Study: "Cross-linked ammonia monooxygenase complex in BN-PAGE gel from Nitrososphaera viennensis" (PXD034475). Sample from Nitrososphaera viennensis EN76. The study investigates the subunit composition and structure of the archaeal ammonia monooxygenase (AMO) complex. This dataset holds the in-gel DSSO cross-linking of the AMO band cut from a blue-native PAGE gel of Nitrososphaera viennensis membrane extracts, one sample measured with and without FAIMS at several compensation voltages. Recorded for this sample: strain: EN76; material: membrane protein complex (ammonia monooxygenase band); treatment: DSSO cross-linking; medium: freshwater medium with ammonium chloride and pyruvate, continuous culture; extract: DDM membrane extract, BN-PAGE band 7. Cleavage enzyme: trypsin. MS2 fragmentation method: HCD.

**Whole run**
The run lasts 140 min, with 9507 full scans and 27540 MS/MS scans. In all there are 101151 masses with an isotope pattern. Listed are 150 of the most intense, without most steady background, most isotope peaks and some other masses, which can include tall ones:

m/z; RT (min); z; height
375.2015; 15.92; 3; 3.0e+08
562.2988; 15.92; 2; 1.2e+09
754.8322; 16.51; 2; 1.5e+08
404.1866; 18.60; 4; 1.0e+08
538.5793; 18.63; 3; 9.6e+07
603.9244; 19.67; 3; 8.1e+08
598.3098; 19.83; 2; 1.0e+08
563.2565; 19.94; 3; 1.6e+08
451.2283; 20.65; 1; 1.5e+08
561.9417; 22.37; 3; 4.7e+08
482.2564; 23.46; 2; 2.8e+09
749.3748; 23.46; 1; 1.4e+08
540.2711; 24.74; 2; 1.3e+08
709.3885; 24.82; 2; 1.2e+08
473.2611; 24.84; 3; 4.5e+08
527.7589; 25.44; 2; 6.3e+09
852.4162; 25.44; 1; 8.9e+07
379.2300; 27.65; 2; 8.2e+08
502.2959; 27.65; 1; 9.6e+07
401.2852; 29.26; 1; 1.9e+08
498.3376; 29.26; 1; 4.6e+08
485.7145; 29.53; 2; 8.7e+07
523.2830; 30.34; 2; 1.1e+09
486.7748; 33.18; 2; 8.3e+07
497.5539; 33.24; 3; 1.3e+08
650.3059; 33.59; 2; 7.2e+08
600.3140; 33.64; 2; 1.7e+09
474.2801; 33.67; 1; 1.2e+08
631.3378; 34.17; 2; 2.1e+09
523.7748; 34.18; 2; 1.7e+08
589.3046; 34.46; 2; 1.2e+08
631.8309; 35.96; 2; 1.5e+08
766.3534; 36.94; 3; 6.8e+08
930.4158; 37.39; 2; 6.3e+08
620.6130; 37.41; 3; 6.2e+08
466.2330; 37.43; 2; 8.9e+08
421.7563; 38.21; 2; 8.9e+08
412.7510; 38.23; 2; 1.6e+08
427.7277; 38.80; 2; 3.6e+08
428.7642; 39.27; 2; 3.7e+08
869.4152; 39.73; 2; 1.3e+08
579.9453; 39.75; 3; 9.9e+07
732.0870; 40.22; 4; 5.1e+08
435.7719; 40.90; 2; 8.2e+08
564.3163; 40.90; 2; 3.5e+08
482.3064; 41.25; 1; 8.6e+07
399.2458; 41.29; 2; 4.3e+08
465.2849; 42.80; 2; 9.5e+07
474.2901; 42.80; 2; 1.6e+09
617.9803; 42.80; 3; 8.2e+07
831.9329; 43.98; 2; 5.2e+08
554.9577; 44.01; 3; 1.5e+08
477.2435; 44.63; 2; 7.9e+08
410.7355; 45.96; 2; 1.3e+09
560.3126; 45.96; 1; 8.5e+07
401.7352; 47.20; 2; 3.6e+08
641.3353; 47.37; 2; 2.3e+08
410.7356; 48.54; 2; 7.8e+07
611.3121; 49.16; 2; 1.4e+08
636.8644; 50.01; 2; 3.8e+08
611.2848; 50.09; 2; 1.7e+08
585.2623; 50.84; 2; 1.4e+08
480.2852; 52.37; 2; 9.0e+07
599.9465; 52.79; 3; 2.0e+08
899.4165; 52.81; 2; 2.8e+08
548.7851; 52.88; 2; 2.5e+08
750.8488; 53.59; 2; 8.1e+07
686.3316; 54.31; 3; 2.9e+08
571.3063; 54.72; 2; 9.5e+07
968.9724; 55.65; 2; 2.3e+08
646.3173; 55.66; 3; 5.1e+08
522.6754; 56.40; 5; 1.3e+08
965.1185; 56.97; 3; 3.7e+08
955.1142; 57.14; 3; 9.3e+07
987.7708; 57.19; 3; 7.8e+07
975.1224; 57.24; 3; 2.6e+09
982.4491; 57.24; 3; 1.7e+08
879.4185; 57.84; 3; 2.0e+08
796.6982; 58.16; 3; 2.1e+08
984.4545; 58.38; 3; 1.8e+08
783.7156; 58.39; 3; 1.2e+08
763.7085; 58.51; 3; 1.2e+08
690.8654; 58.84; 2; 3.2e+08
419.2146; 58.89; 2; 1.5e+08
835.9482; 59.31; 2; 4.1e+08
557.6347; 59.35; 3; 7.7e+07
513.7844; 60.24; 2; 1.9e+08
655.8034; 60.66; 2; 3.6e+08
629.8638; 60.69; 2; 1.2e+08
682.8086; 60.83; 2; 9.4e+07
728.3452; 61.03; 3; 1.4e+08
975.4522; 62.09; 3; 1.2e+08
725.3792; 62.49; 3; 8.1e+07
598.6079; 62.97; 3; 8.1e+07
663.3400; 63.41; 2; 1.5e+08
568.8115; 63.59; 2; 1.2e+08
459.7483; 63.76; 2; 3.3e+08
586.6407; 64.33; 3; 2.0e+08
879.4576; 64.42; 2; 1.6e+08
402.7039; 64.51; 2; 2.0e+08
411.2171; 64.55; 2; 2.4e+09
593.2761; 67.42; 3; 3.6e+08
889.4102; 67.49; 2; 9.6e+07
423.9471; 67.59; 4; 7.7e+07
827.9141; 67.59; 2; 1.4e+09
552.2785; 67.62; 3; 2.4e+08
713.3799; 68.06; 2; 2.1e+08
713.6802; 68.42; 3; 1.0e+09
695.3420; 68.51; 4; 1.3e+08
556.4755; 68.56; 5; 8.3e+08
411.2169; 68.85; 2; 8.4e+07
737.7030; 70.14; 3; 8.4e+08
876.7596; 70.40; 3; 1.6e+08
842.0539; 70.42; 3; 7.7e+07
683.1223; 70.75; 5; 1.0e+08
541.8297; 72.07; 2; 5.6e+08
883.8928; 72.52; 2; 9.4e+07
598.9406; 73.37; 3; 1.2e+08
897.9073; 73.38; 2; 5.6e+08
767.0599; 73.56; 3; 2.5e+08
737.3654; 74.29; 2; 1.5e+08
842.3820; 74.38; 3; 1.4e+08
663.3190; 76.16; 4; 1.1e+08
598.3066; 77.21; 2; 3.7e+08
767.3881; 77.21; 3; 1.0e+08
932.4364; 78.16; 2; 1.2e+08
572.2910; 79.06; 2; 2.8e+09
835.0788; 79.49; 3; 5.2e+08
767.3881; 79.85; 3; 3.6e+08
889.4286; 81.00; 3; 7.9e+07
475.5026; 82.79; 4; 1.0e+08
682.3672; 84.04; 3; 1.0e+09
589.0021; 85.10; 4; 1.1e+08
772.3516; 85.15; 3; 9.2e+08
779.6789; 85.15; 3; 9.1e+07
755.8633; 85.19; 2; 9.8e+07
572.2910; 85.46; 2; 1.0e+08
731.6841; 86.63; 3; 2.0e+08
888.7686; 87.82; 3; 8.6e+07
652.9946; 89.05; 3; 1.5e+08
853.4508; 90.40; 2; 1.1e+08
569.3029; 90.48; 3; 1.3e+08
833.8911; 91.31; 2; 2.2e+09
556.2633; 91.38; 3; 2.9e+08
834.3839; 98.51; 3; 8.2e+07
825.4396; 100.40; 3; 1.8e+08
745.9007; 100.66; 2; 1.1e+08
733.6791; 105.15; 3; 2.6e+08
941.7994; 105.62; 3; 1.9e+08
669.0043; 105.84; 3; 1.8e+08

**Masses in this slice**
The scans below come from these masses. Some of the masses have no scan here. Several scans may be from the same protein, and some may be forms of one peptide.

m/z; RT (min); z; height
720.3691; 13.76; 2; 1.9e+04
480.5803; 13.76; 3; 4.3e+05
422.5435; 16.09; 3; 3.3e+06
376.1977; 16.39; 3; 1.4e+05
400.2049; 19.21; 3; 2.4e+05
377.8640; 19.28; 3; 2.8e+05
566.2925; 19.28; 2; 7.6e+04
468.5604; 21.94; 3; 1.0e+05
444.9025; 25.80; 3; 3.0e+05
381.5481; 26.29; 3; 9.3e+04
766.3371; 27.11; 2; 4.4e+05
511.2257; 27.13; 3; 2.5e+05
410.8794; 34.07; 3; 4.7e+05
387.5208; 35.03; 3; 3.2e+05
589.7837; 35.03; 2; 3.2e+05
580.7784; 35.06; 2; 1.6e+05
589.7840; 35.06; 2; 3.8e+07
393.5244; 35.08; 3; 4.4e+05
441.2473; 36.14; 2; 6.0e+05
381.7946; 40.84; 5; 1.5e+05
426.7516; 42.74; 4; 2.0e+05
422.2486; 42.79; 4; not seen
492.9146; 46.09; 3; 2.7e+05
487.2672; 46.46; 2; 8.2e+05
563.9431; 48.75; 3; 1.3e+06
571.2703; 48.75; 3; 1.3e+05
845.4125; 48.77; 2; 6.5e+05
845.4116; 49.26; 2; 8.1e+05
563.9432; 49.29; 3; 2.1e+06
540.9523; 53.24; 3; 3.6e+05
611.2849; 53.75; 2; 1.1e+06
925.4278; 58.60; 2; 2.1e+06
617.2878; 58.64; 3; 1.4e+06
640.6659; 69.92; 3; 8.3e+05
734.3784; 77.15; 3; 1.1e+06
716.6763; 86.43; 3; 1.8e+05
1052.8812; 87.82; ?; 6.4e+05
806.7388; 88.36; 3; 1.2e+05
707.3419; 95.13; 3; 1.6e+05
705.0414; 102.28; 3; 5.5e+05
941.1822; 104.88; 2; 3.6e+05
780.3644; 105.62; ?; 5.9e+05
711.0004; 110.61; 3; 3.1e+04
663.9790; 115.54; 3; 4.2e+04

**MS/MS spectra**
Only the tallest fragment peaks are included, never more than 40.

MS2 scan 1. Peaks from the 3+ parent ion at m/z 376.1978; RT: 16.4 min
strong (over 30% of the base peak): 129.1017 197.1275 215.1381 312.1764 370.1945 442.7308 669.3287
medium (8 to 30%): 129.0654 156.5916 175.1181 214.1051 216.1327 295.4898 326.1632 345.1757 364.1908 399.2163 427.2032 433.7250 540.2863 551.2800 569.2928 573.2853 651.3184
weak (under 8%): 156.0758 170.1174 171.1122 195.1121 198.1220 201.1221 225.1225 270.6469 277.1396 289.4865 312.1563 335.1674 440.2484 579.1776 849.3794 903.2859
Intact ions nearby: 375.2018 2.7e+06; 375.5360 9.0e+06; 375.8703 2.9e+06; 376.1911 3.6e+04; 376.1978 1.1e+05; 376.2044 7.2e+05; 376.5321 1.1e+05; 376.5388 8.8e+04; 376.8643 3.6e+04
Fragment assignments: 175.1181 y1 +R; 312.1764 y2 +H; 156.5916 y2 2+; 427.2032 y3 +D; 214.1051 y3 2+; 540.2863 y4 +L; 270.6469 y4 2+; 669.3287 y5 +E; 335.1674 y5 2+; 399.2163 y6 2+ +K; 442.7308 y7 2+ +S; 295.4898 y7 3+; 651.3184 y5-H2O; 326.1632 y5-H2O 2+; 433.7250 y7-H2O 2+; 225.1225 b2-H2O; 312.1563 b3-H2O; 440.2484 b4-H2O; 569.2928 b5-H2O; 215.1381 a2; 370.1945 parent-H2O 3+; 198.1220 int. SK-H2O; 201.1221 int. IS; 216.1327 int. SK; 345.1757 int. SKE
Possible identities:
1. EISKELDHR [99%]
From: Heat-shock protein Hsp21 (hsp21, A0A060HNM8)

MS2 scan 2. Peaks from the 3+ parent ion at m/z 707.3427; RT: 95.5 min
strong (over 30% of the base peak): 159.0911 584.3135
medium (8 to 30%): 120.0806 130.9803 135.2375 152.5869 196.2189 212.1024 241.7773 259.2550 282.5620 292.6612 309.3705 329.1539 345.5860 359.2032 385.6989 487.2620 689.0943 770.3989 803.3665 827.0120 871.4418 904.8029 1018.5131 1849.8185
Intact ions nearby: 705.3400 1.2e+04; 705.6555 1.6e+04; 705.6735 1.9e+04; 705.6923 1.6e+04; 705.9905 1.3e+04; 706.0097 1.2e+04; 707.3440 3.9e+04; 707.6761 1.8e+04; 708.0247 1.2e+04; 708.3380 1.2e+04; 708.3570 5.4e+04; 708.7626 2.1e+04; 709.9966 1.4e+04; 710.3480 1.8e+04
Fragment assignments: 359.2032 y3 +PSR; 487.2620 y4 +Q; 584.3135 y5 +P; 292.6612 y5 2+; 770.3989 y6 +W; 385.6989 y6 2+; 871.4418 y7 +T; 1018.5131 y8 +F; 212.1024 int. PN; 120.0806 imm(F); 159.0911 imm(W)
Possible identities:
1. ADPNGSFTAQIFTWPQPSR [90%]
From: Uncharacterized protein (NVIE_016730, A0A060HR06)

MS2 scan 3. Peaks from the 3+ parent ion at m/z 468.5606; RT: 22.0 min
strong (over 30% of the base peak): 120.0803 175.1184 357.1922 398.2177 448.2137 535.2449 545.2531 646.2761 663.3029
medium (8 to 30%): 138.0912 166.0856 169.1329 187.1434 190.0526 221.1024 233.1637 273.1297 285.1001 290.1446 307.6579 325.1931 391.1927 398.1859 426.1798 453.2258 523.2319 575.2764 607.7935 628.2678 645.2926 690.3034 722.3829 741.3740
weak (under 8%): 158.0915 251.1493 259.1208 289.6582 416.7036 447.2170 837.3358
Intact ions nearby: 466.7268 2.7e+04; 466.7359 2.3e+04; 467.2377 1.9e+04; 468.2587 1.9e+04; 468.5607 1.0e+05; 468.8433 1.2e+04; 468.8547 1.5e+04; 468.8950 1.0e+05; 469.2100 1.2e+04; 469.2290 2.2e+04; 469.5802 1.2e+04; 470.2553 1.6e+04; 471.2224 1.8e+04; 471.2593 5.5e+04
Fragment assignments: 175.1184 y1 +R; 391.1927 y3 +SE; 448.2137 y4 +G; 535.2449 y5 +S; 663.3029 y6 +Q; 398.2177 b3 +FIH; 545.2531 b4 +M[Oxidation]; 273.1297 b4 2+; 741.3740 b6 +PV; 158.0915 y1-NH3; 259.1208 y5-H2O 2+; 645.2926 y6-H2O; 646.2761 y6-NH3; 233.1637 a2; 251.1493 int. IH; 285.1001 int. HM[Oxidation]; 398.1859 int. IHM[Oxidation]; 120.0803 imm(F)
Possible identities:
1. FIHM[Oxidation]PVQSGSER [99%]
From: tRNA-t(6)A37 methylthiotransferase (NVIE_010980, A0A060HQ69)

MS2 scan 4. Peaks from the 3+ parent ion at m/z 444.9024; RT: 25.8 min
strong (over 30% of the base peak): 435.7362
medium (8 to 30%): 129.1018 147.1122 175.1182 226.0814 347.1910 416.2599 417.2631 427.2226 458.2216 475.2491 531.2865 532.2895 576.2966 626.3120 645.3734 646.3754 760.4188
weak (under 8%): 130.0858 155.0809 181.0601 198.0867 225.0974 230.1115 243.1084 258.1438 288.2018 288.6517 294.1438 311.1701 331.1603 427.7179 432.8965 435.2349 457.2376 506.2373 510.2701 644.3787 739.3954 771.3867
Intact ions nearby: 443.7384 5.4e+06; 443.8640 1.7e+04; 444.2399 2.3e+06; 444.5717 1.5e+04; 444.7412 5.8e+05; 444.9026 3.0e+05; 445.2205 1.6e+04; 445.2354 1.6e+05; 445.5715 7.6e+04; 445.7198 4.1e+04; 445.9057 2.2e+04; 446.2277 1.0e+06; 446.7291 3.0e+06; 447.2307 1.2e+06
Fragment assignments: 147.1122 y1 +K; 347.1910 y3 +AE; 475.2491 y4 +Q; 576.2966 y5 +T; 288.6517 y5 2+; 510.2701 y9 2+; 129.1018 y1-H2O; 130.0858 y1-NH3; 258.1438 y2-H2O; 457.2376 y4-H2O; 458.2216 y4-NH3; 626.3120 b6-H2O; 739.3954 b7-H2O; 331.1603 int. KSD
Possible identities:
1. EAIKSDITQAEK [90%]
From: Uncharacterized protein (NVIE_016730, A0A060HR06)

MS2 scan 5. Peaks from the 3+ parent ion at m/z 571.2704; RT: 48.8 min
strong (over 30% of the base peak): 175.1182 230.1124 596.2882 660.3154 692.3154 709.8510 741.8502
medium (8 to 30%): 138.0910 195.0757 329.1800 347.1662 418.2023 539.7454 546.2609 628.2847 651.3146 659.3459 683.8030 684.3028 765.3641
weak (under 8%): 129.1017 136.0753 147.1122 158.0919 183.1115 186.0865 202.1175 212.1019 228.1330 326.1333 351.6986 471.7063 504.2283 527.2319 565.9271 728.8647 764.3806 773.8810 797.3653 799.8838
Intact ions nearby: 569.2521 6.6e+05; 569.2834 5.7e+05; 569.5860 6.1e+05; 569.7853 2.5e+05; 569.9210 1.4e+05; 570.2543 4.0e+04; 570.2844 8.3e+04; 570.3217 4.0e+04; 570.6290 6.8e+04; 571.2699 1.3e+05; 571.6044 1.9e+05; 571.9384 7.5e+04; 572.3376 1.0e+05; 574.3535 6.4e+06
Fragment assignments: 175.1182 y1 +R; 347.1662 y3 +GD; 418.2023 y4 +A; 546.2609 y5 +Q; 659.3459 y6 +L; 628.2847 y11 2+; 692.3154 y12 2+ +Q; 741.8502 y13 2+ +V; 230.1124 b2 +TQ; 329.1800 b3 +V; 158.0919 y1-NH3; 596.2882 y11-CH4SO 2+; 660.3154 y12-CH4SO 2+; 683.8030 y12-NH3 2+; 709.8510 y13-CH4SO 2+; 797.3653 y14-NH3 2+; 212.1019 b2-H2O; 202.1175 a2; 228.1330 int. QV; 684.3028 y12-NH3 2+ isotope
Possible identities:
1. TQVQLAENM[Oxidation]LQAGDR with a sodium ion in place of a proton (+21.982 Da) (unlocalised) [90%]
From: Putative iron/lead transporter (NVIE_013460, A0A060HJ83)

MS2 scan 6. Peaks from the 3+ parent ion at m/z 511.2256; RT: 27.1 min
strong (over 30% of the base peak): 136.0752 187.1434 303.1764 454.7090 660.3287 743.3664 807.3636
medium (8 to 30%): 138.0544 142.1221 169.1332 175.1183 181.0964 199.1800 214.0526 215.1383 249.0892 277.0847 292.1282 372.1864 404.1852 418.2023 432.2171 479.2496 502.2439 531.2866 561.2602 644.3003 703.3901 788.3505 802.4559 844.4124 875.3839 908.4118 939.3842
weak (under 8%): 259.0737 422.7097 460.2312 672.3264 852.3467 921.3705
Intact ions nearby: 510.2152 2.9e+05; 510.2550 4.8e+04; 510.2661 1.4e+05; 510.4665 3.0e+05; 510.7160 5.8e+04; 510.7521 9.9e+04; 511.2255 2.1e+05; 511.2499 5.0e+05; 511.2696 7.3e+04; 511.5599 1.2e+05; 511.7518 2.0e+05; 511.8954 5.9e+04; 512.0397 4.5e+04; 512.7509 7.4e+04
Fragment assignments: 175.1183 y1 +R; 303.1764 y2 +Q; 432.2171 y3 +E; 561.2602 y4 +E; 852.3467 y7 +GSM[Oxidation]; 939.3842 y8 +S; 292.1282 b2 +YQ; 644.3003 y5-CH4SO; 788.3505 y7-CH4SO; 875.3839 y8-CH4SO; 921.3705 y8-H2O; 136.0752 imm(Y)
Possible identities:
1. YQSTLSGSM[Oxidation]EEQR [99%]
From: Putative iron/lead transporter (NVIE_013460, A0A060HJ83)

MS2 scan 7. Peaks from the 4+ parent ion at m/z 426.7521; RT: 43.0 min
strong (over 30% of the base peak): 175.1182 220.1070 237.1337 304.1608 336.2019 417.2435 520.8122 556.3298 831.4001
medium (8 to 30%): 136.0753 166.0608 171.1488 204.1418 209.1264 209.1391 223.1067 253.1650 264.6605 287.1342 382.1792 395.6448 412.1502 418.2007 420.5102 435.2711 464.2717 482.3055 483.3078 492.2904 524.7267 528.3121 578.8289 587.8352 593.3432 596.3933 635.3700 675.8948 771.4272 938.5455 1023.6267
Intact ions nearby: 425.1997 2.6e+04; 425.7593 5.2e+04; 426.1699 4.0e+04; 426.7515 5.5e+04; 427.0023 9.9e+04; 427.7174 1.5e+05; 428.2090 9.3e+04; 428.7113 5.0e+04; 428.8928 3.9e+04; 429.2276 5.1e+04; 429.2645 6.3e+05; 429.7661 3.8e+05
Fragment assignments: 175.1182 y1 +R; 304.1608 y2 +E; 417.2435 y3 +I; 209.1264 y3 2+; 771.4272 y7; 464.2717 y8 2+ +R; 520.8122 y9 2+ +I; 556.3298 y10 2+ +A; 635.3700 y12 2+ +GT; 237.1337 b2 +VH; 336.2019 b3 +V; 435.2711 b4 +V; 492.2904 b5 +G; 593.3432 b6 +T; 587.8352 b12 2+; 287.1342 y2-NH3; 675.8948 y13-H2O 2+; 578.8289 b12-H2O 2+; 209.1391 a2
Possible identities:
1. VHVVGTAIRPSGLIER [99%]
From: Uncharacterized protein (NVIE_029940, A0A060HV30)

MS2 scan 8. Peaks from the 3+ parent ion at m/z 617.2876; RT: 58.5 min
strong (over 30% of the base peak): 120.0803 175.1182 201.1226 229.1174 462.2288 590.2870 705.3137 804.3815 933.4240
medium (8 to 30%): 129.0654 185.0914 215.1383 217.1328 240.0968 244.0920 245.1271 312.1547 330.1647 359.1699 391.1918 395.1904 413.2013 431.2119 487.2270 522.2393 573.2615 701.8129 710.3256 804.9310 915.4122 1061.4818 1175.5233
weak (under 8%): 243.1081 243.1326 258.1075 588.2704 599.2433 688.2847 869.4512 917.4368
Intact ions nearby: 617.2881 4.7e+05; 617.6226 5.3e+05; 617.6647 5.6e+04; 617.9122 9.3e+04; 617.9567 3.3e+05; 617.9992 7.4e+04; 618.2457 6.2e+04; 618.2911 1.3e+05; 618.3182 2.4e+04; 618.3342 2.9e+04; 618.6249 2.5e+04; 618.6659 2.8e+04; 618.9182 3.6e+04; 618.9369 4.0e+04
Fragment assignments: 175.1182 y1 +R; 391.1918 y3 +TD; 462.2288 y4 +A; 590.2870 y5 +Q; 705.3137 y6 +D; 804.3815 y7 +V; 933.4240 y8 +E; 1061.4818 y9 +Q; 1175.5233 y10 +N; 588.2704 y10 2+; 710.3256 y12 2+ +PF; 229.1174 b2 +VE; 330.1647 b3 +T; 431.2119 b4 +T; 917.4368 b8; 573.2615 y5-NH3; 688.2847 y6-NH3; 915.4122 y8-H2O; 522.2393 y9-H2O 2+; 701.8129 y12-NH3 2+; 312.1547 b3-H2O; 413.2013 b4-H2O; 201.1226 a2; 217.1328 int. PF-CO; 240.0968 int. QE-H2O; 243.1081 int. NQ; 244.0920 int. DQ; 245.1271 int. PF; 258.1075 int. QE; 359.1699 int. PFN; 487.2270 int. PFNQ; 120.0803 imm(F)
Possible identities:
1. VETTPFNQEVDQATDR [99%]
From: Uncharacterized protein (NVIE_029940, A0A060HV30)

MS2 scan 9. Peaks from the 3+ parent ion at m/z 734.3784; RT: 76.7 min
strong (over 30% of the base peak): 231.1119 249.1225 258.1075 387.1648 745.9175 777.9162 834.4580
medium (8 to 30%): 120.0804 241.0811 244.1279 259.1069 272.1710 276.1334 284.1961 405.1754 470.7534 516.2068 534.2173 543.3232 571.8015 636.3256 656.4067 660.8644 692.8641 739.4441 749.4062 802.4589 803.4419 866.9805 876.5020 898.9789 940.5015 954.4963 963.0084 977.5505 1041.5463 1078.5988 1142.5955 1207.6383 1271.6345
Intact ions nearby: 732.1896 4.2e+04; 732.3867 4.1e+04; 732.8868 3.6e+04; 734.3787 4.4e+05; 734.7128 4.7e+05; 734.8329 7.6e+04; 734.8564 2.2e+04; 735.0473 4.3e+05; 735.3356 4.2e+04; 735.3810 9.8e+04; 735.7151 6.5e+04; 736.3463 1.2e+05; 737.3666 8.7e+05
Fragment assignments: 272.1710 y2 +PR; 543.3232 y5 +GTI; 656.4067 y6 +I; 803.4419 y7 +M[Oxidation]; 940.5015 y8 +H; 470.7534 y8 2+; 1041.5463 y9 +T; 1142.5955 y10 +T; 571.8015 y10 2+; 1271.6345 y11 +E; 636.3256 y11 2+; 692.8641 y12 2+ +I; 749.4062 y13 2+ +L; 777.9162 y14 2+ +G; 834.4580 y15 2+ +I; 898.9789 y16 2+ +E; 963.0084 y17 2+ +Q; 405.1754 b3 +EFQ; 534.2173 b4 +E; 739.4441 y7-CH4SO; 876.5020 y8-CH4SO; 977.5505 y9-CH4SO; 1078.5988 y10-CH4SO; 1207.6383 y11-CH4SO; 660.8644 y12-CH4SO 2+; 745.9175 y14-CH4SO 2+; 802.4589 y15-CH4SO 2+; 866.9805 y16-CH4SO 2+; 954.4963 y17-NH3 2+; 259.1069 b2-H2O; 387.1648 b3-H2O; 516.2068 b4-H2O; 249.1225 a2; 258.1075 int. QE; 276.1334 int. FQ; 284.1961 int. IGL; 120.0804 imm(F)
Possible identities:
1. EFQEIGLIETTHM[Oxidation]IGTIPR [99%]
From: Putative iron/lead transporter (NVIE_013460, A0A060HJ83)

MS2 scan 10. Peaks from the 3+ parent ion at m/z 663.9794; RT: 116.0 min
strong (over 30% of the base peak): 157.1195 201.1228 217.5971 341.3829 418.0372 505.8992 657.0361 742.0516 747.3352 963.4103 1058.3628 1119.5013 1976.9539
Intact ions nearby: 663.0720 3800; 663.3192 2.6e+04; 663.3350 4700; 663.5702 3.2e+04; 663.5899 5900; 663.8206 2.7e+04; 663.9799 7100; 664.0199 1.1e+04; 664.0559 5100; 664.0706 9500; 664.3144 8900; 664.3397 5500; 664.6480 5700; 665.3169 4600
Fragment assignments: -
Possible identities: no confident match

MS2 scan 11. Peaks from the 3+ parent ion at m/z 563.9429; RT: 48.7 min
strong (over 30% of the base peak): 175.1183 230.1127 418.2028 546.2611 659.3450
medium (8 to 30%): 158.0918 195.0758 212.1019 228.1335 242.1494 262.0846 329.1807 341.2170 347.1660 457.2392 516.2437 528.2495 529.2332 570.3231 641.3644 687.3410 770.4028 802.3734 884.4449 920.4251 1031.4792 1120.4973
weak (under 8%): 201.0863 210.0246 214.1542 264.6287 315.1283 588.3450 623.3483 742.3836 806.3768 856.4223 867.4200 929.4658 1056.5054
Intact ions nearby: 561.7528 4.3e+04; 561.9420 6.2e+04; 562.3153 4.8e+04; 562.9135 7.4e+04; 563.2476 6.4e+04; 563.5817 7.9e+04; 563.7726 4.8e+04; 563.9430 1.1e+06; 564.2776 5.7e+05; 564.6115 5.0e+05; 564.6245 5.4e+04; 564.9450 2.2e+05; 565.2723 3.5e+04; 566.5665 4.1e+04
Relative to scan 5, the neutral mass is about 21.98 Da lighter. The peaks in common include scan 5's b2, b3, y1, y3, y4, y5 and y6.
Fragment assignments: 175.1183 y1 +R; 347.1660 y3 +GD; 418.2028 y4 +A; 546.2611 y5 +Q; 659.3450 y6 +L; 806.3768 y7 +M[Oxidation]; 920.4251 y8 +N; 1120.4973 y10 +AE; 230.1127 b2 +TQ; 329.1807 b3 +V; 457.2392 b4 +Q; 570.3231 b5 +L; 641.3644 b6 +A; 770.4028 b7 +E; 884.4449 b8 +N; 1031.4792 b9 +M[Oxidation]; 158.0918 y1-NH3; 528.2495 y5-H2O; 529.2332 y5-NH3; 264.6287 y5-H2O 2+; 742.3836 y7-CH4SO; 856.4223 y8-CH4SO; 1056.5054 y10-CH4SO; 212.1019 b2-H2O; 623.3483 b6-H2O; 867.4200 b8-NH3; 201.0863 int. AE; 214.1542 int. QL-CO; 228.1335 int. QV; 242.1494 int. QL; 262.0846 int. NM[Oxidation]; 315.1283 int. AEN; 341.2170 int. VQL
Possible identities:
1. TQVQLAENM[Oxidation]LQAGDR [99%]
From: Putative iron/lead transporter (NVIE_013460, A0A060HJ83)

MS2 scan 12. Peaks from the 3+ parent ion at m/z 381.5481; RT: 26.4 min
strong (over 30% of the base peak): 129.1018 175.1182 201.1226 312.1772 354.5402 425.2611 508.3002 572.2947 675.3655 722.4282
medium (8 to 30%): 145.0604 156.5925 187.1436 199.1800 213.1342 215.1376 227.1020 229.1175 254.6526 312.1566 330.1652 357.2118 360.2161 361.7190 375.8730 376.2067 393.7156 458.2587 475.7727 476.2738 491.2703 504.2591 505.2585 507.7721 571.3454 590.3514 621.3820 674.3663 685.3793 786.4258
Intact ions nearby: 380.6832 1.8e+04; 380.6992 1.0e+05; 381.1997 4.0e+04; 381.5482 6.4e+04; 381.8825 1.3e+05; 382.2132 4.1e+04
Fragment assignments: 175.1182 y1 +R; 312.1772 y2 +H; 156.5925 y2 2+; 425.2611 y3 +I; 213.1342 y3 2+; 572.2947 y4 +M[Oxidation]; 685.3793 y5 +L; 786.4258 y6 +T; 393.7156 y6 2+; 507.7721 y8 2+ +DI; 357.2118 b3 +KDI; 458.2587 b4 +T; 571.3454 b5 +L; 508.3002 y4-CH4SO; 621.3820 y5-CH4SO; 722.4282 y6-CH4SO; 361.7190 y6-CH4SO 2+; 475.7727 y8-CH4SO 2+; 227.1020 b2-NH3; 360.2161 parent-CH4SO 3+; 375.8730 parent-NH3 3+; 312.1566 int. DIT-H2O; 330.1652 int. DIT; 376.2067 parent-NH3 3+ isotope
Possible identities:
1. KDITLM[Oxidation]IHR [99%]
From: Heat-shock protein Hsp21 (hsp21, A0A060HNM8)

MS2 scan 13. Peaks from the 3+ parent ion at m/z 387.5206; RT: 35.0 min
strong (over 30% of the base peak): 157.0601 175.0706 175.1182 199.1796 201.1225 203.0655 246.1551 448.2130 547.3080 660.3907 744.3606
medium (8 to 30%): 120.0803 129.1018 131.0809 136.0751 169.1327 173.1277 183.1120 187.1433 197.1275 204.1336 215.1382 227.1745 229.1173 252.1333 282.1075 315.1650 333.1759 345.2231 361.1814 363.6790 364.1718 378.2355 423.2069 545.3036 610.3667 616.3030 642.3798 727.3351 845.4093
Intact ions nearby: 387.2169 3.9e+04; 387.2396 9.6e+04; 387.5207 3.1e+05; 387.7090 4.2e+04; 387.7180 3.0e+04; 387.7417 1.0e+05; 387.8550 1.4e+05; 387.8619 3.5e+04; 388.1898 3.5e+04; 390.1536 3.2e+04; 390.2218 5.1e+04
Fragment assignments: 175.1182 y1 +R; 246.1551 y2 +A; 361.1814 y3 +D; 448.2130 y4 +S; 616.3030 y6 +S[Dehydrated]V; 744.3606 y7 +Q; 845.4093 y8 +T; 423.2069 y8 2+; 203.0655 b2 +SD; 727.3351 y7-NH3; 363.6790 y7-H2O 2+; 364.1718 y7-NH3 2+; 175.0706 a2
Possible identities:
1. SDLTQS[Dehydrated]VSDAR [85%]
From: Uncharacterized protein (NVIE_016730, A0A060HR06)

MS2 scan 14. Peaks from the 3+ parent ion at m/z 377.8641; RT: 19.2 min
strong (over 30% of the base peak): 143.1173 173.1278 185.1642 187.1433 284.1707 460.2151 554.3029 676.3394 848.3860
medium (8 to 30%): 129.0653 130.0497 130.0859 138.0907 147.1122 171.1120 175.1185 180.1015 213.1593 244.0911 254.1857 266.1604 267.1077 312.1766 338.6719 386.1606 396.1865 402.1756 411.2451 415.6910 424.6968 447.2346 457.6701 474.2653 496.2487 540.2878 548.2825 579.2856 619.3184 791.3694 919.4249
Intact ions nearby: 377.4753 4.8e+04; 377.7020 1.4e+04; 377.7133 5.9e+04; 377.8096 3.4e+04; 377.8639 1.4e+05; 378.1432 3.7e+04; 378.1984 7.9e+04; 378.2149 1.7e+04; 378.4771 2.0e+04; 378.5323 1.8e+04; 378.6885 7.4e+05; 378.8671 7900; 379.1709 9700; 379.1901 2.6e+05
Fragment assignments: 147.1122 y1 +K; 284.1707 y2 +H; 447.2346 y3 +Y; 548.2825 y4 +T; 619.3184 y5 +A; 676.3394 y6 +G; 338.6719 y6 2+; 791.3694 y7 +D; 396.1865 y7 2+; 848.3860 y8 +G; 424.6968 y8 2+; 919.4249 y9 +A; 460.2151 y9 2+; 213.1593 b2 +LV; 130.0859 y1-NH3; 266.1604 y2-H2O; 415.6910 y8-H2O 2+; 185.1642 a2; 129.0653 int. AG; 143.1173 int. VA-CO; 171.1120 int. VA; 244.0911 int. AGD; 402.1756 int. TYH
Possible identities:
1. LVAGDGATYHK [99%]
From: DNA-directed RNA polymerase subunit Rpo7 (rpoE', A0A060HG43)

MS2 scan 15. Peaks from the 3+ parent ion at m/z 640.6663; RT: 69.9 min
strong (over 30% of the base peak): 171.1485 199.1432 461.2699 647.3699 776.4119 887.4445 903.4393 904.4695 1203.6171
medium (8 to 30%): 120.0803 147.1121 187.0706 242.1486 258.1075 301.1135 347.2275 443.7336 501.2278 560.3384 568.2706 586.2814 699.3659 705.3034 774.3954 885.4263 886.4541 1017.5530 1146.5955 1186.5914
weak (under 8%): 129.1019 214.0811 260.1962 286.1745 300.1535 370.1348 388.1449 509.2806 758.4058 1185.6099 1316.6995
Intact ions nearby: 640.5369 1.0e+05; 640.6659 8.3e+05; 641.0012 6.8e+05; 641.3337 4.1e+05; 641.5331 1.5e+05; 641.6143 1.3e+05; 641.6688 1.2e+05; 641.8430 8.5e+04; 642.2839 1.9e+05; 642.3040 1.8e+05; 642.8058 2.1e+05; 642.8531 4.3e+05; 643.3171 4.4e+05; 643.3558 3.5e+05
Fragment assignments: 147.1121 y1 +K; 260.1962 y2 +L; 347.2275 y3 +S; 461.2699 y4 +N; 560.3384 y5 +V; 647.3699 y6 +S; 776.4119 y7 +E; 904.4695 y8 +Q; 1017.5530 y9 +I; 509.2806 y9 2+; 1146.5955 y10 +E; 1203.6171 y11 +G; 1316.6995 y12 +I; 199.1432 b2 +VV; 286.1745 b3 +S; 774.3954 b9; 903.4393 b10 +E; 129.1019 y1-H2O; 758.4058 y7-H2O; 886.4541 y8-H2O; 887.4445 y8-NH3; 443.7336 y8-H2O 2+; 1185.6099 y11-H2O; 1186.5914 y11-NH3; 586.2814 b7-H2O; 699.3659 b8-H2O; 885.4263 b10-H2O; 171.1485 a2; 187.0706 int. GE; 242.1486 int. IQ; 258.1075 int. QE; 300.1535 int. IGE
Possible identities:
1. VVSSGSSIGEIQESVNSLK [99%]
From: Uncharacterized protein (NVIE_016730, A0A060HR06)

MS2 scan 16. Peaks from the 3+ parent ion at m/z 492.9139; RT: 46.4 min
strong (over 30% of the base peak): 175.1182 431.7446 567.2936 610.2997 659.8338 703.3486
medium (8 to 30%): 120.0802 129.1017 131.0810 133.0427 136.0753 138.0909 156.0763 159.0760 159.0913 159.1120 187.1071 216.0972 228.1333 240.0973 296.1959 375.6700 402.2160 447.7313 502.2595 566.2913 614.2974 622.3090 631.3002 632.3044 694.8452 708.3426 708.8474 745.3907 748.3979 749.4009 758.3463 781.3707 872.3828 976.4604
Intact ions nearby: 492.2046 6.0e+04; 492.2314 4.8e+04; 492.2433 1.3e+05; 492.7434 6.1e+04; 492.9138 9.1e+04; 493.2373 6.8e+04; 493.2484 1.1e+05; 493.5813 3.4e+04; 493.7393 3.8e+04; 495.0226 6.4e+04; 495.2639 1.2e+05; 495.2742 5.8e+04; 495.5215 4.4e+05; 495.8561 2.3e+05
Fragment assignments: 175.1182 y1 +R; 622.3090 y4 +WFN; 976.4604 y7 +PQE; 610.2997 y9 2+ +SR; 659.8338 y10 2+ +V; 703.3486 y11 2+ +S; 159.0760 b2 +AS; 131.0810 a2; 159.1120 int. SV-CO; 187.1071 int. SV; 120.0802 imm(F); 159.0913 imm(W)
Possible identities:
1. ASVSRPQEWFNR [99%]
From: Putative FAD/NAD(P)-binding oxidoreductase (NVIE_007970, A0A060HP89)

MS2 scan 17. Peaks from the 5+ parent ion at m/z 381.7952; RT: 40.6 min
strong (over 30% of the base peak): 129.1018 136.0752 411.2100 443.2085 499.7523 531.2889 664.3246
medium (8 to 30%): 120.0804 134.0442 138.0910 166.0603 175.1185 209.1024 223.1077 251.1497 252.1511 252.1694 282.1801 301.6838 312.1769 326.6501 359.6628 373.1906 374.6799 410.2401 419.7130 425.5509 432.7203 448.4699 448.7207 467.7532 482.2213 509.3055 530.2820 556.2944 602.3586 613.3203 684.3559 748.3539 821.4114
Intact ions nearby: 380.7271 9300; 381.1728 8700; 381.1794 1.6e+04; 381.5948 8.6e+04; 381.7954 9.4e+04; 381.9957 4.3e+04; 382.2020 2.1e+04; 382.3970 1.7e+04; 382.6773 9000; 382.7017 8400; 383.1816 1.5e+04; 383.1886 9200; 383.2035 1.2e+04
Fragment assignments: 175.1185 y1 +R; 312.1769 y2 +H; 530.2820 y4 +AF; 748.3539 y6 +AM[Oxidation]; 374.6799 y6 2+; 443.2085 y7 2+ +H; 499.7523 y8 2+ +I; 556.2944 y9 2+ +I; 425.5509 y10 3+ +Y; 613.3203 y5-CH4SO; 684.3559 y6-CH4SO; 821.4114 y7-CH4SO; 411.2100 y7-CH4SO 2+; 467.7532 y8-CH4SO 2+; 120.0804 imm(F); 136.0752 imm(Y); 531.2889 y4 isotope
Possible identities:
1. LDKEGSYIIHAM[Oxidation]AFHR as its M+1 isotope [99%]
From: Uncharacterized protein (NVIE_016730, A0A060HR06)

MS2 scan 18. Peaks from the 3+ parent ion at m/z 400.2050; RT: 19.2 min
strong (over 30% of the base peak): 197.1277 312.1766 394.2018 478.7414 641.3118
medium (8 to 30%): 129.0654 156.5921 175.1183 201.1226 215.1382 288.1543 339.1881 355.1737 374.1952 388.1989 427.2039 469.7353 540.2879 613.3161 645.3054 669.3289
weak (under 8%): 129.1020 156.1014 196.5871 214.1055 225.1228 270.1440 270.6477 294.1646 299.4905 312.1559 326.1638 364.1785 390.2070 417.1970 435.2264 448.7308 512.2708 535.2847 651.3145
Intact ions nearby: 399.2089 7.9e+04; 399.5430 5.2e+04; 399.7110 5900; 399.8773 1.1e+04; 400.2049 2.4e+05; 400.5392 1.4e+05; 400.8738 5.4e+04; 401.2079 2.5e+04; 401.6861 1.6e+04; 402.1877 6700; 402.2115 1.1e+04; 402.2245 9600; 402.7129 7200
Against scan 1, the neutral mass is about 72.02 Da heavier. Recurring here: that scan's y1, y2, y2 2+, y3, y3 2+, y4, y4 2+ and y5. Moved by the same mass, divided by the ion's charge: scan 1's y6 2+ to 435.2264, y7 2+ to 478.7414.
Fragment assignments: 175.1183 y1 +R; 312.1766 y2 +H; 156.5921 y2 2+; 427.2039 y3 +D; 214.1055 y3 2+; 540.2879 y4 +L; 270.6477 y4 2+; 669.3289 y5 +E; 435.2264 y6 2+ +K[Lactyl]; 478.7414 y7 2+ +S; 535.2847 y8 2+ +I; 294.1646 y2-H2O; 651.3145 y5-H2O; 326.1638 y5-H2O 2+; 469.7353 y7-H2O 2+; 225.1228 b2-H2O; 312.1559 b3-H2O; 512.2708 b4-H2O; 641.3118 b5-H2O; 215.1382 a2; 394.2018 parent-H2O 3+; 201.1226 int. IS; 270.1440 int. SK[Lactyl]-H2O; 288.1543 int. SK[Lactyl]; 417.1970 int. SK[Lactyl]E
Possible identities:
1. EISK[Lactyl]ELDHR [75%]
From: Heat-shock protein Hsp21 (hsp21, A0A060HNM8), if the peptide is right

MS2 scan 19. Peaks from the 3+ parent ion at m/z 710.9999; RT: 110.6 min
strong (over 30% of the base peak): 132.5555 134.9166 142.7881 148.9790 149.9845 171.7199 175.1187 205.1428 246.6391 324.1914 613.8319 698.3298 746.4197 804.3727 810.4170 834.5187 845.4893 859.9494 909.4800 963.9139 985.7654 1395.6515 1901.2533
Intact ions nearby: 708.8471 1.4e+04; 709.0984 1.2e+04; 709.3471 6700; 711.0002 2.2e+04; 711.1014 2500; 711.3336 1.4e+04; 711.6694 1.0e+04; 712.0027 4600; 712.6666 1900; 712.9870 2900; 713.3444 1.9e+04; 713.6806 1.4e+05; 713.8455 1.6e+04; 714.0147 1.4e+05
Fragment assignments: 175.1187 y1 +R; 810.4170 y6; 909.4800 y7 +V; 324.1914 b3 +[Gln->pyro-Glu]-QVL; 746.4197 y6-CH4SO; 845.4893 y7-CH4SO
Possible identities:
1. [Gln->pyro-Glu]-QVLSNPDPNNC[Carbamidomethyl]VFM[Oxidation]LIDR [60%]
From: Uncharacterized protein (NVIE_029940, A0A060HV30), if the peptide is right

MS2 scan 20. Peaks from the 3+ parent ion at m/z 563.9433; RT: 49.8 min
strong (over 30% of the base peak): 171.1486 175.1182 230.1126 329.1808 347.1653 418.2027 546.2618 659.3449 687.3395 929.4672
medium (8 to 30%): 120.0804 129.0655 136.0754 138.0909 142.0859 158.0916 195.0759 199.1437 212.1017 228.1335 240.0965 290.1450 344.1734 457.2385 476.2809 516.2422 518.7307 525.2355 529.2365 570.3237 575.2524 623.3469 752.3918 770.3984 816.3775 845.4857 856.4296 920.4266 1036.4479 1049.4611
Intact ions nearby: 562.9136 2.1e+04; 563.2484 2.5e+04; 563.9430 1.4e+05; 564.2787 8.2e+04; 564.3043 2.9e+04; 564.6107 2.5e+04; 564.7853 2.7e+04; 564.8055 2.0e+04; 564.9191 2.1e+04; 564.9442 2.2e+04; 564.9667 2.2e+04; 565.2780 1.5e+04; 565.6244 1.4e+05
Same precursor as scan 11. The peaks in common include that scan's b5, b7, y1, y3, y4, y5, y6 and y8.
Fragment assignments: 175.1182 y1 +R; 290.1450 y2 +D; 347.1653 y3 +G; 418.2027 y4 +A; 546.2618 y5 +Q; 659.3449 y6 +L; 920.4266 y8 +NM[Oxidation]; 1049.4611 y9 +E; 525.2355 y9 2+; 230.1126 b2 +TQ; 329.1808 b3 +V; 457.2385 b4 +Q; 570.3237 b5 +L; 770.3984 b7 +AE; 158.0916 y1-NH3; 529.2365 y5-NH3; 856.4296 y8-CH4SO; 212.1017 b2-H2O; 623.3469 b6-H2O; 752.3918 b7-H2O; 129.0655 int. AG; 228.1335 int. QV
Possible identities:
1. TQVQLAENM[Oxidation]LQAGDR [99%]
From: Putative iron/lead transporter (NVIE_013460, A0A060HJ83)

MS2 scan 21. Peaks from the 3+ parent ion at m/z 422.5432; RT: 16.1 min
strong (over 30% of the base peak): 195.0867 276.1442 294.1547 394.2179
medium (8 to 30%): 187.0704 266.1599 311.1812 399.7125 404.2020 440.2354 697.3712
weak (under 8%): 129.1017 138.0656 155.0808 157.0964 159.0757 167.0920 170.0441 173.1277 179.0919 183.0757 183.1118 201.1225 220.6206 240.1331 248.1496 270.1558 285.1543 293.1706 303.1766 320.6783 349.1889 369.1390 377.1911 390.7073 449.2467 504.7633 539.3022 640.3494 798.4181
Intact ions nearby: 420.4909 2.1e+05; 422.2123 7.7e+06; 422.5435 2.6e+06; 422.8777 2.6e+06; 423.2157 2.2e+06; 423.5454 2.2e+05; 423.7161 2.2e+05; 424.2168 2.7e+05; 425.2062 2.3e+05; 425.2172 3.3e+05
Fragment assignments: 303.1766 y2 +QR; 440.2354 y3 +H; 220.6206 y3 2+; 539.3022 y4 +V; 270.1558 y4 2+; 640.3494 y5 +T; 320.6783 y5 2+; 697.3712 y6 +G; 349.1889 y6 2+; 798.4181 y7 +T; 399.7125 y7 2+; 449.2467 y8 2+ +V; 504.7633 y9 2+ +E[Dehydrated]; 369.1390 b4; 390.7073 y7-H2O 2+; 183.0757 b2-H2O
Possible identities:
1. EAGE[Dehydrated]VTGTVHQR [80%]
2. E[Dehydrated]AGEVTGTVHQR [10%]
The peaks do not settle the modification site.
From: Heat-shock protein Hsp21 (hsp21, A0A060HNM8)

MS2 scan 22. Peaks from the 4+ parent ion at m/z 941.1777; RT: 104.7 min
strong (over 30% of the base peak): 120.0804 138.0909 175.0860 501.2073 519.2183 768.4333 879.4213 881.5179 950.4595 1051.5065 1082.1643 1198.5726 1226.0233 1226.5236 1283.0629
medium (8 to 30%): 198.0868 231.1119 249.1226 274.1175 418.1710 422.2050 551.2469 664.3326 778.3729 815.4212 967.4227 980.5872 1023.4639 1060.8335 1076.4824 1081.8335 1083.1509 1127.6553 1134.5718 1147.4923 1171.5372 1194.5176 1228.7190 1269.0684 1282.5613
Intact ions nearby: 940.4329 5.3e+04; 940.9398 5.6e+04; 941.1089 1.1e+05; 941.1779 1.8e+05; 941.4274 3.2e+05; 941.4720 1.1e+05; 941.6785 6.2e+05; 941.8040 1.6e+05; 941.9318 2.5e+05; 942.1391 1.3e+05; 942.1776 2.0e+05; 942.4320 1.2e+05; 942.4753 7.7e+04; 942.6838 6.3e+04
Fragment assignments: -
Possible identities: not identified

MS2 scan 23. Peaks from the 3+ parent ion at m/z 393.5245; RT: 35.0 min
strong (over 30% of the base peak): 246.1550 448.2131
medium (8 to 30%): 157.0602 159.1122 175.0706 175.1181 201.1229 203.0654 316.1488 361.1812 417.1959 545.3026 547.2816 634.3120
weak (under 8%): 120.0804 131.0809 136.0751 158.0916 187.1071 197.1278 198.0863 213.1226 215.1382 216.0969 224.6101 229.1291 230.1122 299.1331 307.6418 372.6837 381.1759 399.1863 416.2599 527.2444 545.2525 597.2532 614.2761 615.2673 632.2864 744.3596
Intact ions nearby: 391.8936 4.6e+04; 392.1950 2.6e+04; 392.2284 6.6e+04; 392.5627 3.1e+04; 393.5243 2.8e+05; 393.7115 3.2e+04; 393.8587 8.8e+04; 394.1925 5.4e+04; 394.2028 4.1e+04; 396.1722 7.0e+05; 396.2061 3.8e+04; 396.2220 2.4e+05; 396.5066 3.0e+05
Against scan 13, this peptide measures about 18.01 Da heavier. The peaks in common include scan 13's b2, y1, y2, y3 and y4. Moved by the same mass: scan 13's y6 to 634.3120.
Fragment assignments: 175.1181 y1 +R; 246.1550 y2 +A; 361.1812 y3 +D; 448.2131 y4 +S; 224.6101 y4 2+; 547.2816 y5 +V; 634.3120 y6 +S; 203.0654 b2 +SD; 316.1488 b3 +L; 417.1959 b4 +T; 545.2525 b5 +Q; 632.2864 b6 +S; 158.0916 y1-NH3; 229.1291 y2-NH3; 216.0969 y4-NH3 2+; 744.3596 y7-H2O; 372.6837 y7-H2O 2+; 399.1863 b4-H2O; 527.2444 b5-H2O; 614.2761 b6-H2O; 175.0706 a2; 159.1122 int. SV-CO; 187.1071 int. SV; 197.1278 int. LT-H2O; 215.1382 int. LT; 230.1122 int. TQ
Possible identities:
1. SDLTQSVSDAR [99%]
From: Uncharacterized protein (NVIE_016730, A0A060HR06)

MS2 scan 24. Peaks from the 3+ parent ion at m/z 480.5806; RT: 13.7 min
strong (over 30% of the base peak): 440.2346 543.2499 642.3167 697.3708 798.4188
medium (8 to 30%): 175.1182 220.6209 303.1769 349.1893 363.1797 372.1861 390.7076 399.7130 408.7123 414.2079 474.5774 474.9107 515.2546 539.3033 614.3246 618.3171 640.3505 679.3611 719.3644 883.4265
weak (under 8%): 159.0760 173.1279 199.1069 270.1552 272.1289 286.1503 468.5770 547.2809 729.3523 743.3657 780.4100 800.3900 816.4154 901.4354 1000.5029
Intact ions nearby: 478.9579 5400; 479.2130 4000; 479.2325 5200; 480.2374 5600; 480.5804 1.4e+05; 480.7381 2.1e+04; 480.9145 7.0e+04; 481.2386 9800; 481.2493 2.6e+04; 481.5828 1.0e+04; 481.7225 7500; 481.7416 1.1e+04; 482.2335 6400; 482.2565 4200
Fragment assignments: 175.1182 y1 +R; 303.1769 y2 +Q; 440.2346 y3 +H; 220.6209 y3 2+; 539.3033 y4 +V; 270.1552 y4 2+; 640.3505 y5 +T; 697.3708 y6 +G; 349.1893 y6 2+; 798.4188 y7 +T; 399.7130 y7 2+; 286.1503 b2 +RE; 414.2079 b4 +AG; 543.2499 b5 +E; 272.1289 b5 2+; 642.3167 b6 +V; 743.3657 b7 +T; 372.1861 b7 2+; 800.3900 b8 +G; 901.4354 b9 +T; 1000.5029 b10 +V; 679.3611 y6-H2O; 780.4100 y7-H2O; 390.7076 y7-H2O 2+; 363.1797 b7-H2O 2+; 883.4265 b9-H2O; 515.2546 a5; 614.3246 a6; 474.5774 parent-H2O 3+; 474.9107 parent-NH3 3+; 159.0760 int. TG
Possible identities:
1. REAGEVTGTVHQR [99%]
From: Heat-shock protein Hsp21 (hsp21, A0A060HNM8)

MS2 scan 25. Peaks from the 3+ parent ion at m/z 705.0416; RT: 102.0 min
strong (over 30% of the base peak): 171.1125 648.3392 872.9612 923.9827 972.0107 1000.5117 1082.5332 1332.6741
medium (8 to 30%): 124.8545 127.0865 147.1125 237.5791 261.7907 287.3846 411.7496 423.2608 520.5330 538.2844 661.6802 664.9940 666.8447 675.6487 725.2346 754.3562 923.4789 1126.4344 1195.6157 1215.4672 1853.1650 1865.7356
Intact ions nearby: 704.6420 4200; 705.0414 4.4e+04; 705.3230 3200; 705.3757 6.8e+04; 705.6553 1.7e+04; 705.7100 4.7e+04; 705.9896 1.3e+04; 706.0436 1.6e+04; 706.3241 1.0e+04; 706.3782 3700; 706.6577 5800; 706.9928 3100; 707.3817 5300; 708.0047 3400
Fragment assignments: 147.1125 y1 +K; 423.2608 y3 +YL; 538.2844 y4 +D; 754.3562 y6 +TD; 1082.5332 y9 +SQI; 1195.6157 y10 +L; 1332.6741 y11 +H; 666.8447 y11 2+; 872.9612 y15 2+; 923.4789 y16 2+ +T; 972.0107 y17 2+ +P; 648.3392 y17 3+; 1000.5117 y18 2+ +G; 171.1125 b2 +IG; 923.9827 y16 2+ isotope
Possible identities:
1. IGPTDALLHLSQITDDYLK [99%]
From: DNA-directed RNA polymerase subunit Rpo7 (rpoE', A0A060HG43)

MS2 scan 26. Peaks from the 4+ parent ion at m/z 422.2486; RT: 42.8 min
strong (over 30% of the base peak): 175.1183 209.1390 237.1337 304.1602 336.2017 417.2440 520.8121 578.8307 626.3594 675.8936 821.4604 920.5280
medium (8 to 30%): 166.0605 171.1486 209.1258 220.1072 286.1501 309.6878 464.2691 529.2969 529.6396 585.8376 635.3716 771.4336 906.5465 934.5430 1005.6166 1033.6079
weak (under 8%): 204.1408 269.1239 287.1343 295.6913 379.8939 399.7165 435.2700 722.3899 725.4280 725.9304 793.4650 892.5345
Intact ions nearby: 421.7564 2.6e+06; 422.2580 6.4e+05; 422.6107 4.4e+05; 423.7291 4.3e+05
Compared with scan 7, this peptide measures about 18.01 Da lighter. Recurring here: scan 7's b4, y1, y2, y3, y3 2+, y7, y8 2+ and y9 2+. Shifted by that mass, divided by the ion's charge: scan 7's b12 2+ to 578.8307, y12 2+ to 626.3594.
Fragment assignments: 175.1183 y1 +R; 304.1602 y2 +E; 417.2440 y3 +I; 209.1258 y3 2+; 771.4336 y7; 464.2691 y8 2+ +R; 520.8121 y9 2+ +I; 626.3594 y12 2+ +GT[Dehydrated]A; 675.8936 y13 2+ +V; 725.4280 y14 2+ +V; 529.6396 y15 3+ +H; 237.1337 b2 +VH; 336.2017 b3 +V; 435.2700 b4 +V; 578.8307 b12 2+; 635.3716 b13 2+ +L; 286.1501 y2-H2O; 287.1343 y2-NH3; 209.1390 a2; 725.9304 y14 2+ isotope
Possible identities:
1. VHVVGT[Dehydrated]AIRPSGLIER [85%]
From: Uncharacterized protein (NVIE_029940, A0A060HV30)

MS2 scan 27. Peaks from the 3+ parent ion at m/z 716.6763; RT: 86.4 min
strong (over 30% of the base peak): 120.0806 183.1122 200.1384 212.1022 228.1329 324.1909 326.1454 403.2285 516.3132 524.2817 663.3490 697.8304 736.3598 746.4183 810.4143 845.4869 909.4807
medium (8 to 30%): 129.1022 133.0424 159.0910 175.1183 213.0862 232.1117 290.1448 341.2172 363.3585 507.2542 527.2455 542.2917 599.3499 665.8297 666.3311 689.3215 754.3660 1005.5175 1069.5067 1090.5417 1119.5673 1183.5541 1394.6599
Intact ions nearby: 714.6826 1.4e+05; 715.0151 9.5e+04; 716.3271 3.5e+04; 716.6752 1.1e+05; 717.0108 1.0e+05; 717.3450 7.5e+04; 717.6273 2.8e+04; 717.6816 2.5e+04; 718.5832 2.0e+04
Fragment assignments: 175.1183 y1 +R; 290.1448 y2 +D; 403.2285 y3 +I; 516.3132 y4 +L; 663.3490 y5 +M[Oxidation]; 810.4143 y6 +F; 909.4807 y7 +V; 1069.5067 y8 +C[Carbamidomethyl]; 1183.5541 y9 +N; 1394.6599 y11 +PN; 697.8304 y11 2+; 228.1329 b2 +QV; 341.2172 b3 +L; 542.2917 b5 +SN; 754.3660 b7 +PD; 599.3499 y5-CH4SO; 746.4183 y6-CH4SO; 845.4869 y7-CH4SO; 1005.5175 y8-CH4SO; 665.8297 y11-CH4SO 2+; 689.3215 y11-NH3 2+; 324.1909 b3-NH3; 524.2817 b5-H2O; 736.3598 b7-H2O; 200.1384 a2; 212.1022 int. NP; 213.0862 int. PD; 326.1454 int. PNN; 120.0806 imm(F); 133.0424 imm(C(cam)); 666.3311 y11-CH4SO 2+ isotope
Possible identities:
1. QVLSNPDPNNC[Carbamidomethyl]VFM[Oxidation]LIDR [99%]
From: Uncharacterized protein (NVIE_029940, A0A060HV30)

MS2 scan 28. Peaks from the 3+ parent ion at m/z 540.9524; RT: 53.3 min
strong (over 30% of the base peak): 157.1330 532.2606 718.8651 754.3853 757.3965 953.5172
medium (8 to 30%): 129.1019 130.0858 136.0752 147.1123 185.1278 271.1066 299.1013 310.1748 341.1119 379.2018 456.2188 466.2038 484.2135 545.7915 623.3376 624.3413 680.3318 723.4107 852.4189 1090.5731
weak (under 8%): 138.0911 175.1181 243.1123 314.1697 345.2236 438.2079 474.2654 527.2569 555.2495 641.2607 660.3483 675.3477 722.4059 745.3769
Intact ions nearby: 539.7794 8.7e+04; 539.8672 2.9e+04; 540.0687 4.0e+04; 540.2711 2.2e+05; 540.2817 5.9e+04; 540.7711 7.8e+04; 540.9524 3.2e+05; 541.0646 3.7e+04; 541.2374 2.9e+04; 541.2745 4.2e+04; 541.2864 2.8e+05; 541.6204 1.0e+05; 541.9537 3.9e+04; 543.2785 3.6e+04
Fragment assignments: 175.1181 y1 +R; 345.2236 y3 +LG; 474.2654 y4 +E; 660.3483 y5 +W; 757.3965 y6 +P; 379.2018 y6 2+; 953.5172 y8 +PV; 1090.5731 y9 +H; 545.7915 y9 2+; 675.3477 y12 2+ +GTT; 718.8651 y13 2+ +S; 754.3853 y14 2+ +A; 185.1278 b2 +LA; 745.3769 y14-H2O 2+; 157.1330 a2
Possible identities:
1. LASGTTHPVPWELGR [99%]
From: Biotin-[acetyl-CoA-carboxylase] ligase (birA, A0A060HGX3)

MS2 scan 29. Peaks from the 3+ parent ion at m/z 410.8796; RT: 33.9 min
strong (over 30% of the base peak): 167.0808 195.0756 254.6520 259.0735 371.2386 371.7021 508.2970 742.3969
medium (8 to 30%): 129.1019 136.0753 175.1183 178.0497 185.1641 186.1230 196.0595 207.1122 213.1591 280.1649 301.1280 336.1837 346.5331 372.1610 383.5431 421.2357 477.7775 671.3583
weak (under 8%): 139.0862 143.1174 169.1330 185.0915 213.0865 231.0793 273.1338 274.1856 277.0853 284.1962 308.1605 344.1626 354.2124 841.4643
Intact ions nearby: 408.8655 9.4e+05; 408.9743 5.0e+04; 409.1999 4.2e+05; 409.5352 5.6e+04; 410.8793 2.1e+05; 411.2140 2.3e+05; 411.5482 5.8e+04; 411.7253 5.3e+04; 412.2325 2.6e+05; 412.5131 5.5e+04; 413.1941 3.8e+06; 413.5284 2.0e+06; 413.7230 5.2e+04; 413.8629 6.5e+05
Fragment assignments: 175.1183 y1 +R; 274.1856 y2 +V; 371.2386 y3 +P; 186.1230 y3 2+; 508.2970 y4 +H; 254.6520 y4 2+; 671.3583 y5 +Y; 336.1837 y5 2+; 742.3969 y6 +A; 371.7021 y6 2+; 841.4643 y7 +V; 421.2357 y7 2+; 477.7775 y8 2+ +L; 277.0853 b2 +EM[Oxidation]; 354.2124 y3-NH3; 213.0865 b2-CH4SO; 259.0735 b2-H2O; 372.1610 b3-H2O; 185.1641 int. LV-CO; 213.1591 int. LV; 273.1338 int. YH-CO; 284.1962 int. LVA; 301.1280 int. YH; 136.0753 imm(Y)
Possible identities:
1. EM[Oxidation]LVAYHPVR [99%]
From: Putative sensor protein (NVIE_001930, A0A060HLB0)

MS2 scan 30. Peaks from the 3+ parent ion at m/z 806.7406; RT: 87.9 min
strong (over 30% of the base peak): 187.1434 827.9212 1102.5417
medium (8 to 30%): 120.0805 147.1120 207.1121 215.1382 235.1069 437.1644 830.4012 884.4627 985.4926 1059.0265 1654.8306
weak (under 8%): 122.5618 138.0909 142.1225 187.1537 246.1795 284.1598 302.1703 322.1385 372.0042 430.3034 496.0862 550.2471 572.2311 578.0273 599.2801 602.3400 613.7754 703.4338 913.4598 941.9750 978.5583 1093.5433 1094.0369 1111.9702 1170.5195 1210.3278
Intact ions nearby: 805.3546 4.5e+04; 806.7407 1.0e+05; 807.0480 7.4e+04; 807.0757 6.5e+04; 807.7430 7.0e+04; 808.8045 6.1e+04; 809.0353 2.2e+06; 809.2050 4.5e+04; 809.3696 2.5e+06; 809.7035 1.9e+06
Fragment assignments: -
Possible identities: unidentified

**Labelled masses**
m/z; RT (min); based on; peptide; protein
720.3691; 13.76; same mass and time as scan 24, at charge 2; REAGEVTGTVHQR; hsp21
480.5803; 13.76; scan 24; REAGEVTGTVHQR; hsp21
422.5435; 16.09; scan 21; EAGE[Dehydrated]VTGTVHQR (site uncertain); hsp21
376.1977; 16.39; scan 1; EISKELDHR; hsp21
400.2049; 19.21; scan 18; EISK[Lactyl]ELDHR (uncertain); hsp21, if the peptide is right
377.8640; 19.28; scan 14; LVAGDGATYHK; rpoE'
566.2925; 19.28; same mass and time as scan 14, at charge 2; LVAGDGATYHK; rpoE'
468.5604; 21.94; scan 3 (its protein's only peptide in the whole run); FIHM[Oxidation]PVQSGSER; tRNA-t(6)A37 methylthiotransferase (A0A060HQ69) (rests on one peptide)
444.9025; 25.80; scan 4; EAIKSDITQAEK; Uncharacterized protein (A0A060HR06)
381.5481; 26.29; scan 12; KDITLM[Oxidation]IHR; hsp21
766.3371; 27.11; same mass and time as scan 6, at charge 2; YQSTLSGSM[Oxidation]EEQR; Putative iron/lead transporter (A0A060HJ83)
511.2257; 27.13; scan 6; YQSTLSGSM[Oxidation]EEQR; Putative iron/lead transporter (A0A060HJ83)
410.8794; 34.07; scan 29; EM[Oxidation]LVAYHPVR; Putative sensor protein (A0A060HLB0)
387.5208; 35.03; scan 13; SDLTQS[Dehydrated]VSDAR; Uncharacterized protein (A0A060HR06)
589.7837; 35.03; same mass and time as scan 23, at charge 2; SDLTQSVSDAR; Uncharacterized protein (A0A060HR06)
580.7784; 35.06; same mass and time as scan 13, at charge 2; SDLTQS[Dehydrated]VSDAR; Uncharacterized protein (A0A060HR06)
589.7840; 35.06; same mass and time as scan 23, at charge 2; SDLTQSVSDAR; Uncharacterized protein (A0A060HR06)
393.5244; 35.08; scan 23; SDLTQSVSDAR; Uncharacterized protein (A0A060HR06)
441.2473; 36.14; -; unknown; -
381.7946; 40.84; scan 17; LDKEGSYIIHAM[Oxidation]AFHR as its M+1 isotope; Uncharacterized protein (A0A060HR06)
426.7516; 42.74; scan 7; VHVVGTAIRPSGLIER; Uncharacterized protein (A0A060HV30)
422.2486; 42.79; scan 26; VHVVGT[Dehydrated]AIRPSGLIER; Uncharacterized protein (A0A060HV30)
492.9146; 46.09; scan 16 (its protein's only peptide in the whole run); ASVSRPQEWFNR; Putative FAD/NAD(P)-binding oxidoreductase (A0A060HP89) (rests on one peptide)
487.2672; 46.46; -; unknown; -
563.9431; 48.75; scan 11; TQVQLAENM[Oxidation]LQAGDR; Putative iron/lead transporter (A0A060HJ83)
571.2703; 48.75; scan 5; TQVQLAENM[Oxidation]LQAGDR, carrying a sodium ion in place of a proton (+21.982 Da) at an undetermined site; Putative iron/lead transporter (A0A060HJ83)
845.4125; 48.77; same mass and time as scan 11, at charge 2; TQVQLAENM[Oxidation]LQAGDR; Putative iron/lead transporter (A0A060HJ83)
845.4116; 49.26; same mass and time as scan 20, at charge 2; TQVQLAENM[Oxidation]LQAGDR; Putative iron/lead transporter (A0A060HJ83)
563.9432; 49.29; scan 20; TQVQLAENM[Oxidation]LQAGDR; Putative iron/lead transporter (A0A060HJ83)
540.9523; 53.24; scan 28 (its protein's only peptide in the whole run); LASGTTHPVPWELGR; birA (rests on one peptide)
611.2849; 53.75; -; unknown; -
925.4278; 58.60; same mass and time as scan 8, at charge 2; VETTPFNQEVDQATDR; Uncharacterized protein (A0A060HV30)
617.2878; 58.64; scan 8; VETTPFNQEVDQATDR; Uncharacterized protein (A0A060HV30)
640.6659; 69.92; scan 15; VVSSGSSIGEIQESVNSLK; Uncharacterized protein (A0A060HR06)
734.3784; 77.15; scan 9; EFQEIGLIETTHM[Oxidation]IGTIPR; Putative iron/lead transporter (A0A060HJ83)
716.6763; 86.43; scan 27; QVLSNPDPNNC[Carbamidomethyl]VFM[Oxidation]LIDR; Uncharacterized protein (A0A060HV30)
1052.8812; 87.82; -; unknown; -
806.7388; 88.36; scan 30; unknown; -
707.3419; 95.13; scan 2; ADPNGSFTAQIFTWPQPSR; Uncharacterized protein (A0A060HR06)
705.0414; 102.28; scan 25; IGPTDALLHLSQITDDYLK; rpoE'
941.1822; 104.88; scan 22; unknown; -
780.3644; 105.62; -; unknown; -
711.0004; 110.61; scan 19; [Gln->pyro-Glu]-QVLSNPDPNNC[Carbamidomethyl]VFM[Oxidation]LIDR (uncertain); Uncharacterized protein (A0A060HV30), if the peptide is right
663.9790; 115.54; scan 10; unknown; -

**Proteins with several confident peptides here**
- Scans 1, 12, 21 and 24: 4 peptides of Heat-shock protein Hsp21 (hsp21, A0A060HNM8). These scans cover residues 10-18, 51-59 and 68-80 of its 128 residues. Scan 18 may belong here too.
- Scans 2, 4, 13, 15, 17 and 23: 5 peptides of Uncharacterized protein (NVIE_016730, A0A060HR06). These scans cover residues 87-105, 219-234, 243-261 and 276-298 of its 340 residues.
- Scans 5, 6, 9, 11 and 20: 3 peptides of Putative iron/lead transporter (NVIE_013460, A0A060HJ83). These scans cover residues 46-60, 176-188 and 690-708 of its 787 residues.
- Scans 7, 8, 26 and 27: 3 peptides of Uncharacterized protein (NVIE_029940, A0A060HV30). These scans cover residues 44-59 and 71-104 of its 173 residues. Scan 19 may belong here too.
- Scans 14 and 25: 2 peptides of DNA-directed RNA polymerase subunit Rpo7 (rpoE', A0A060HG43). These scans cover residues 65-75 and 107-125 of its 206 residues.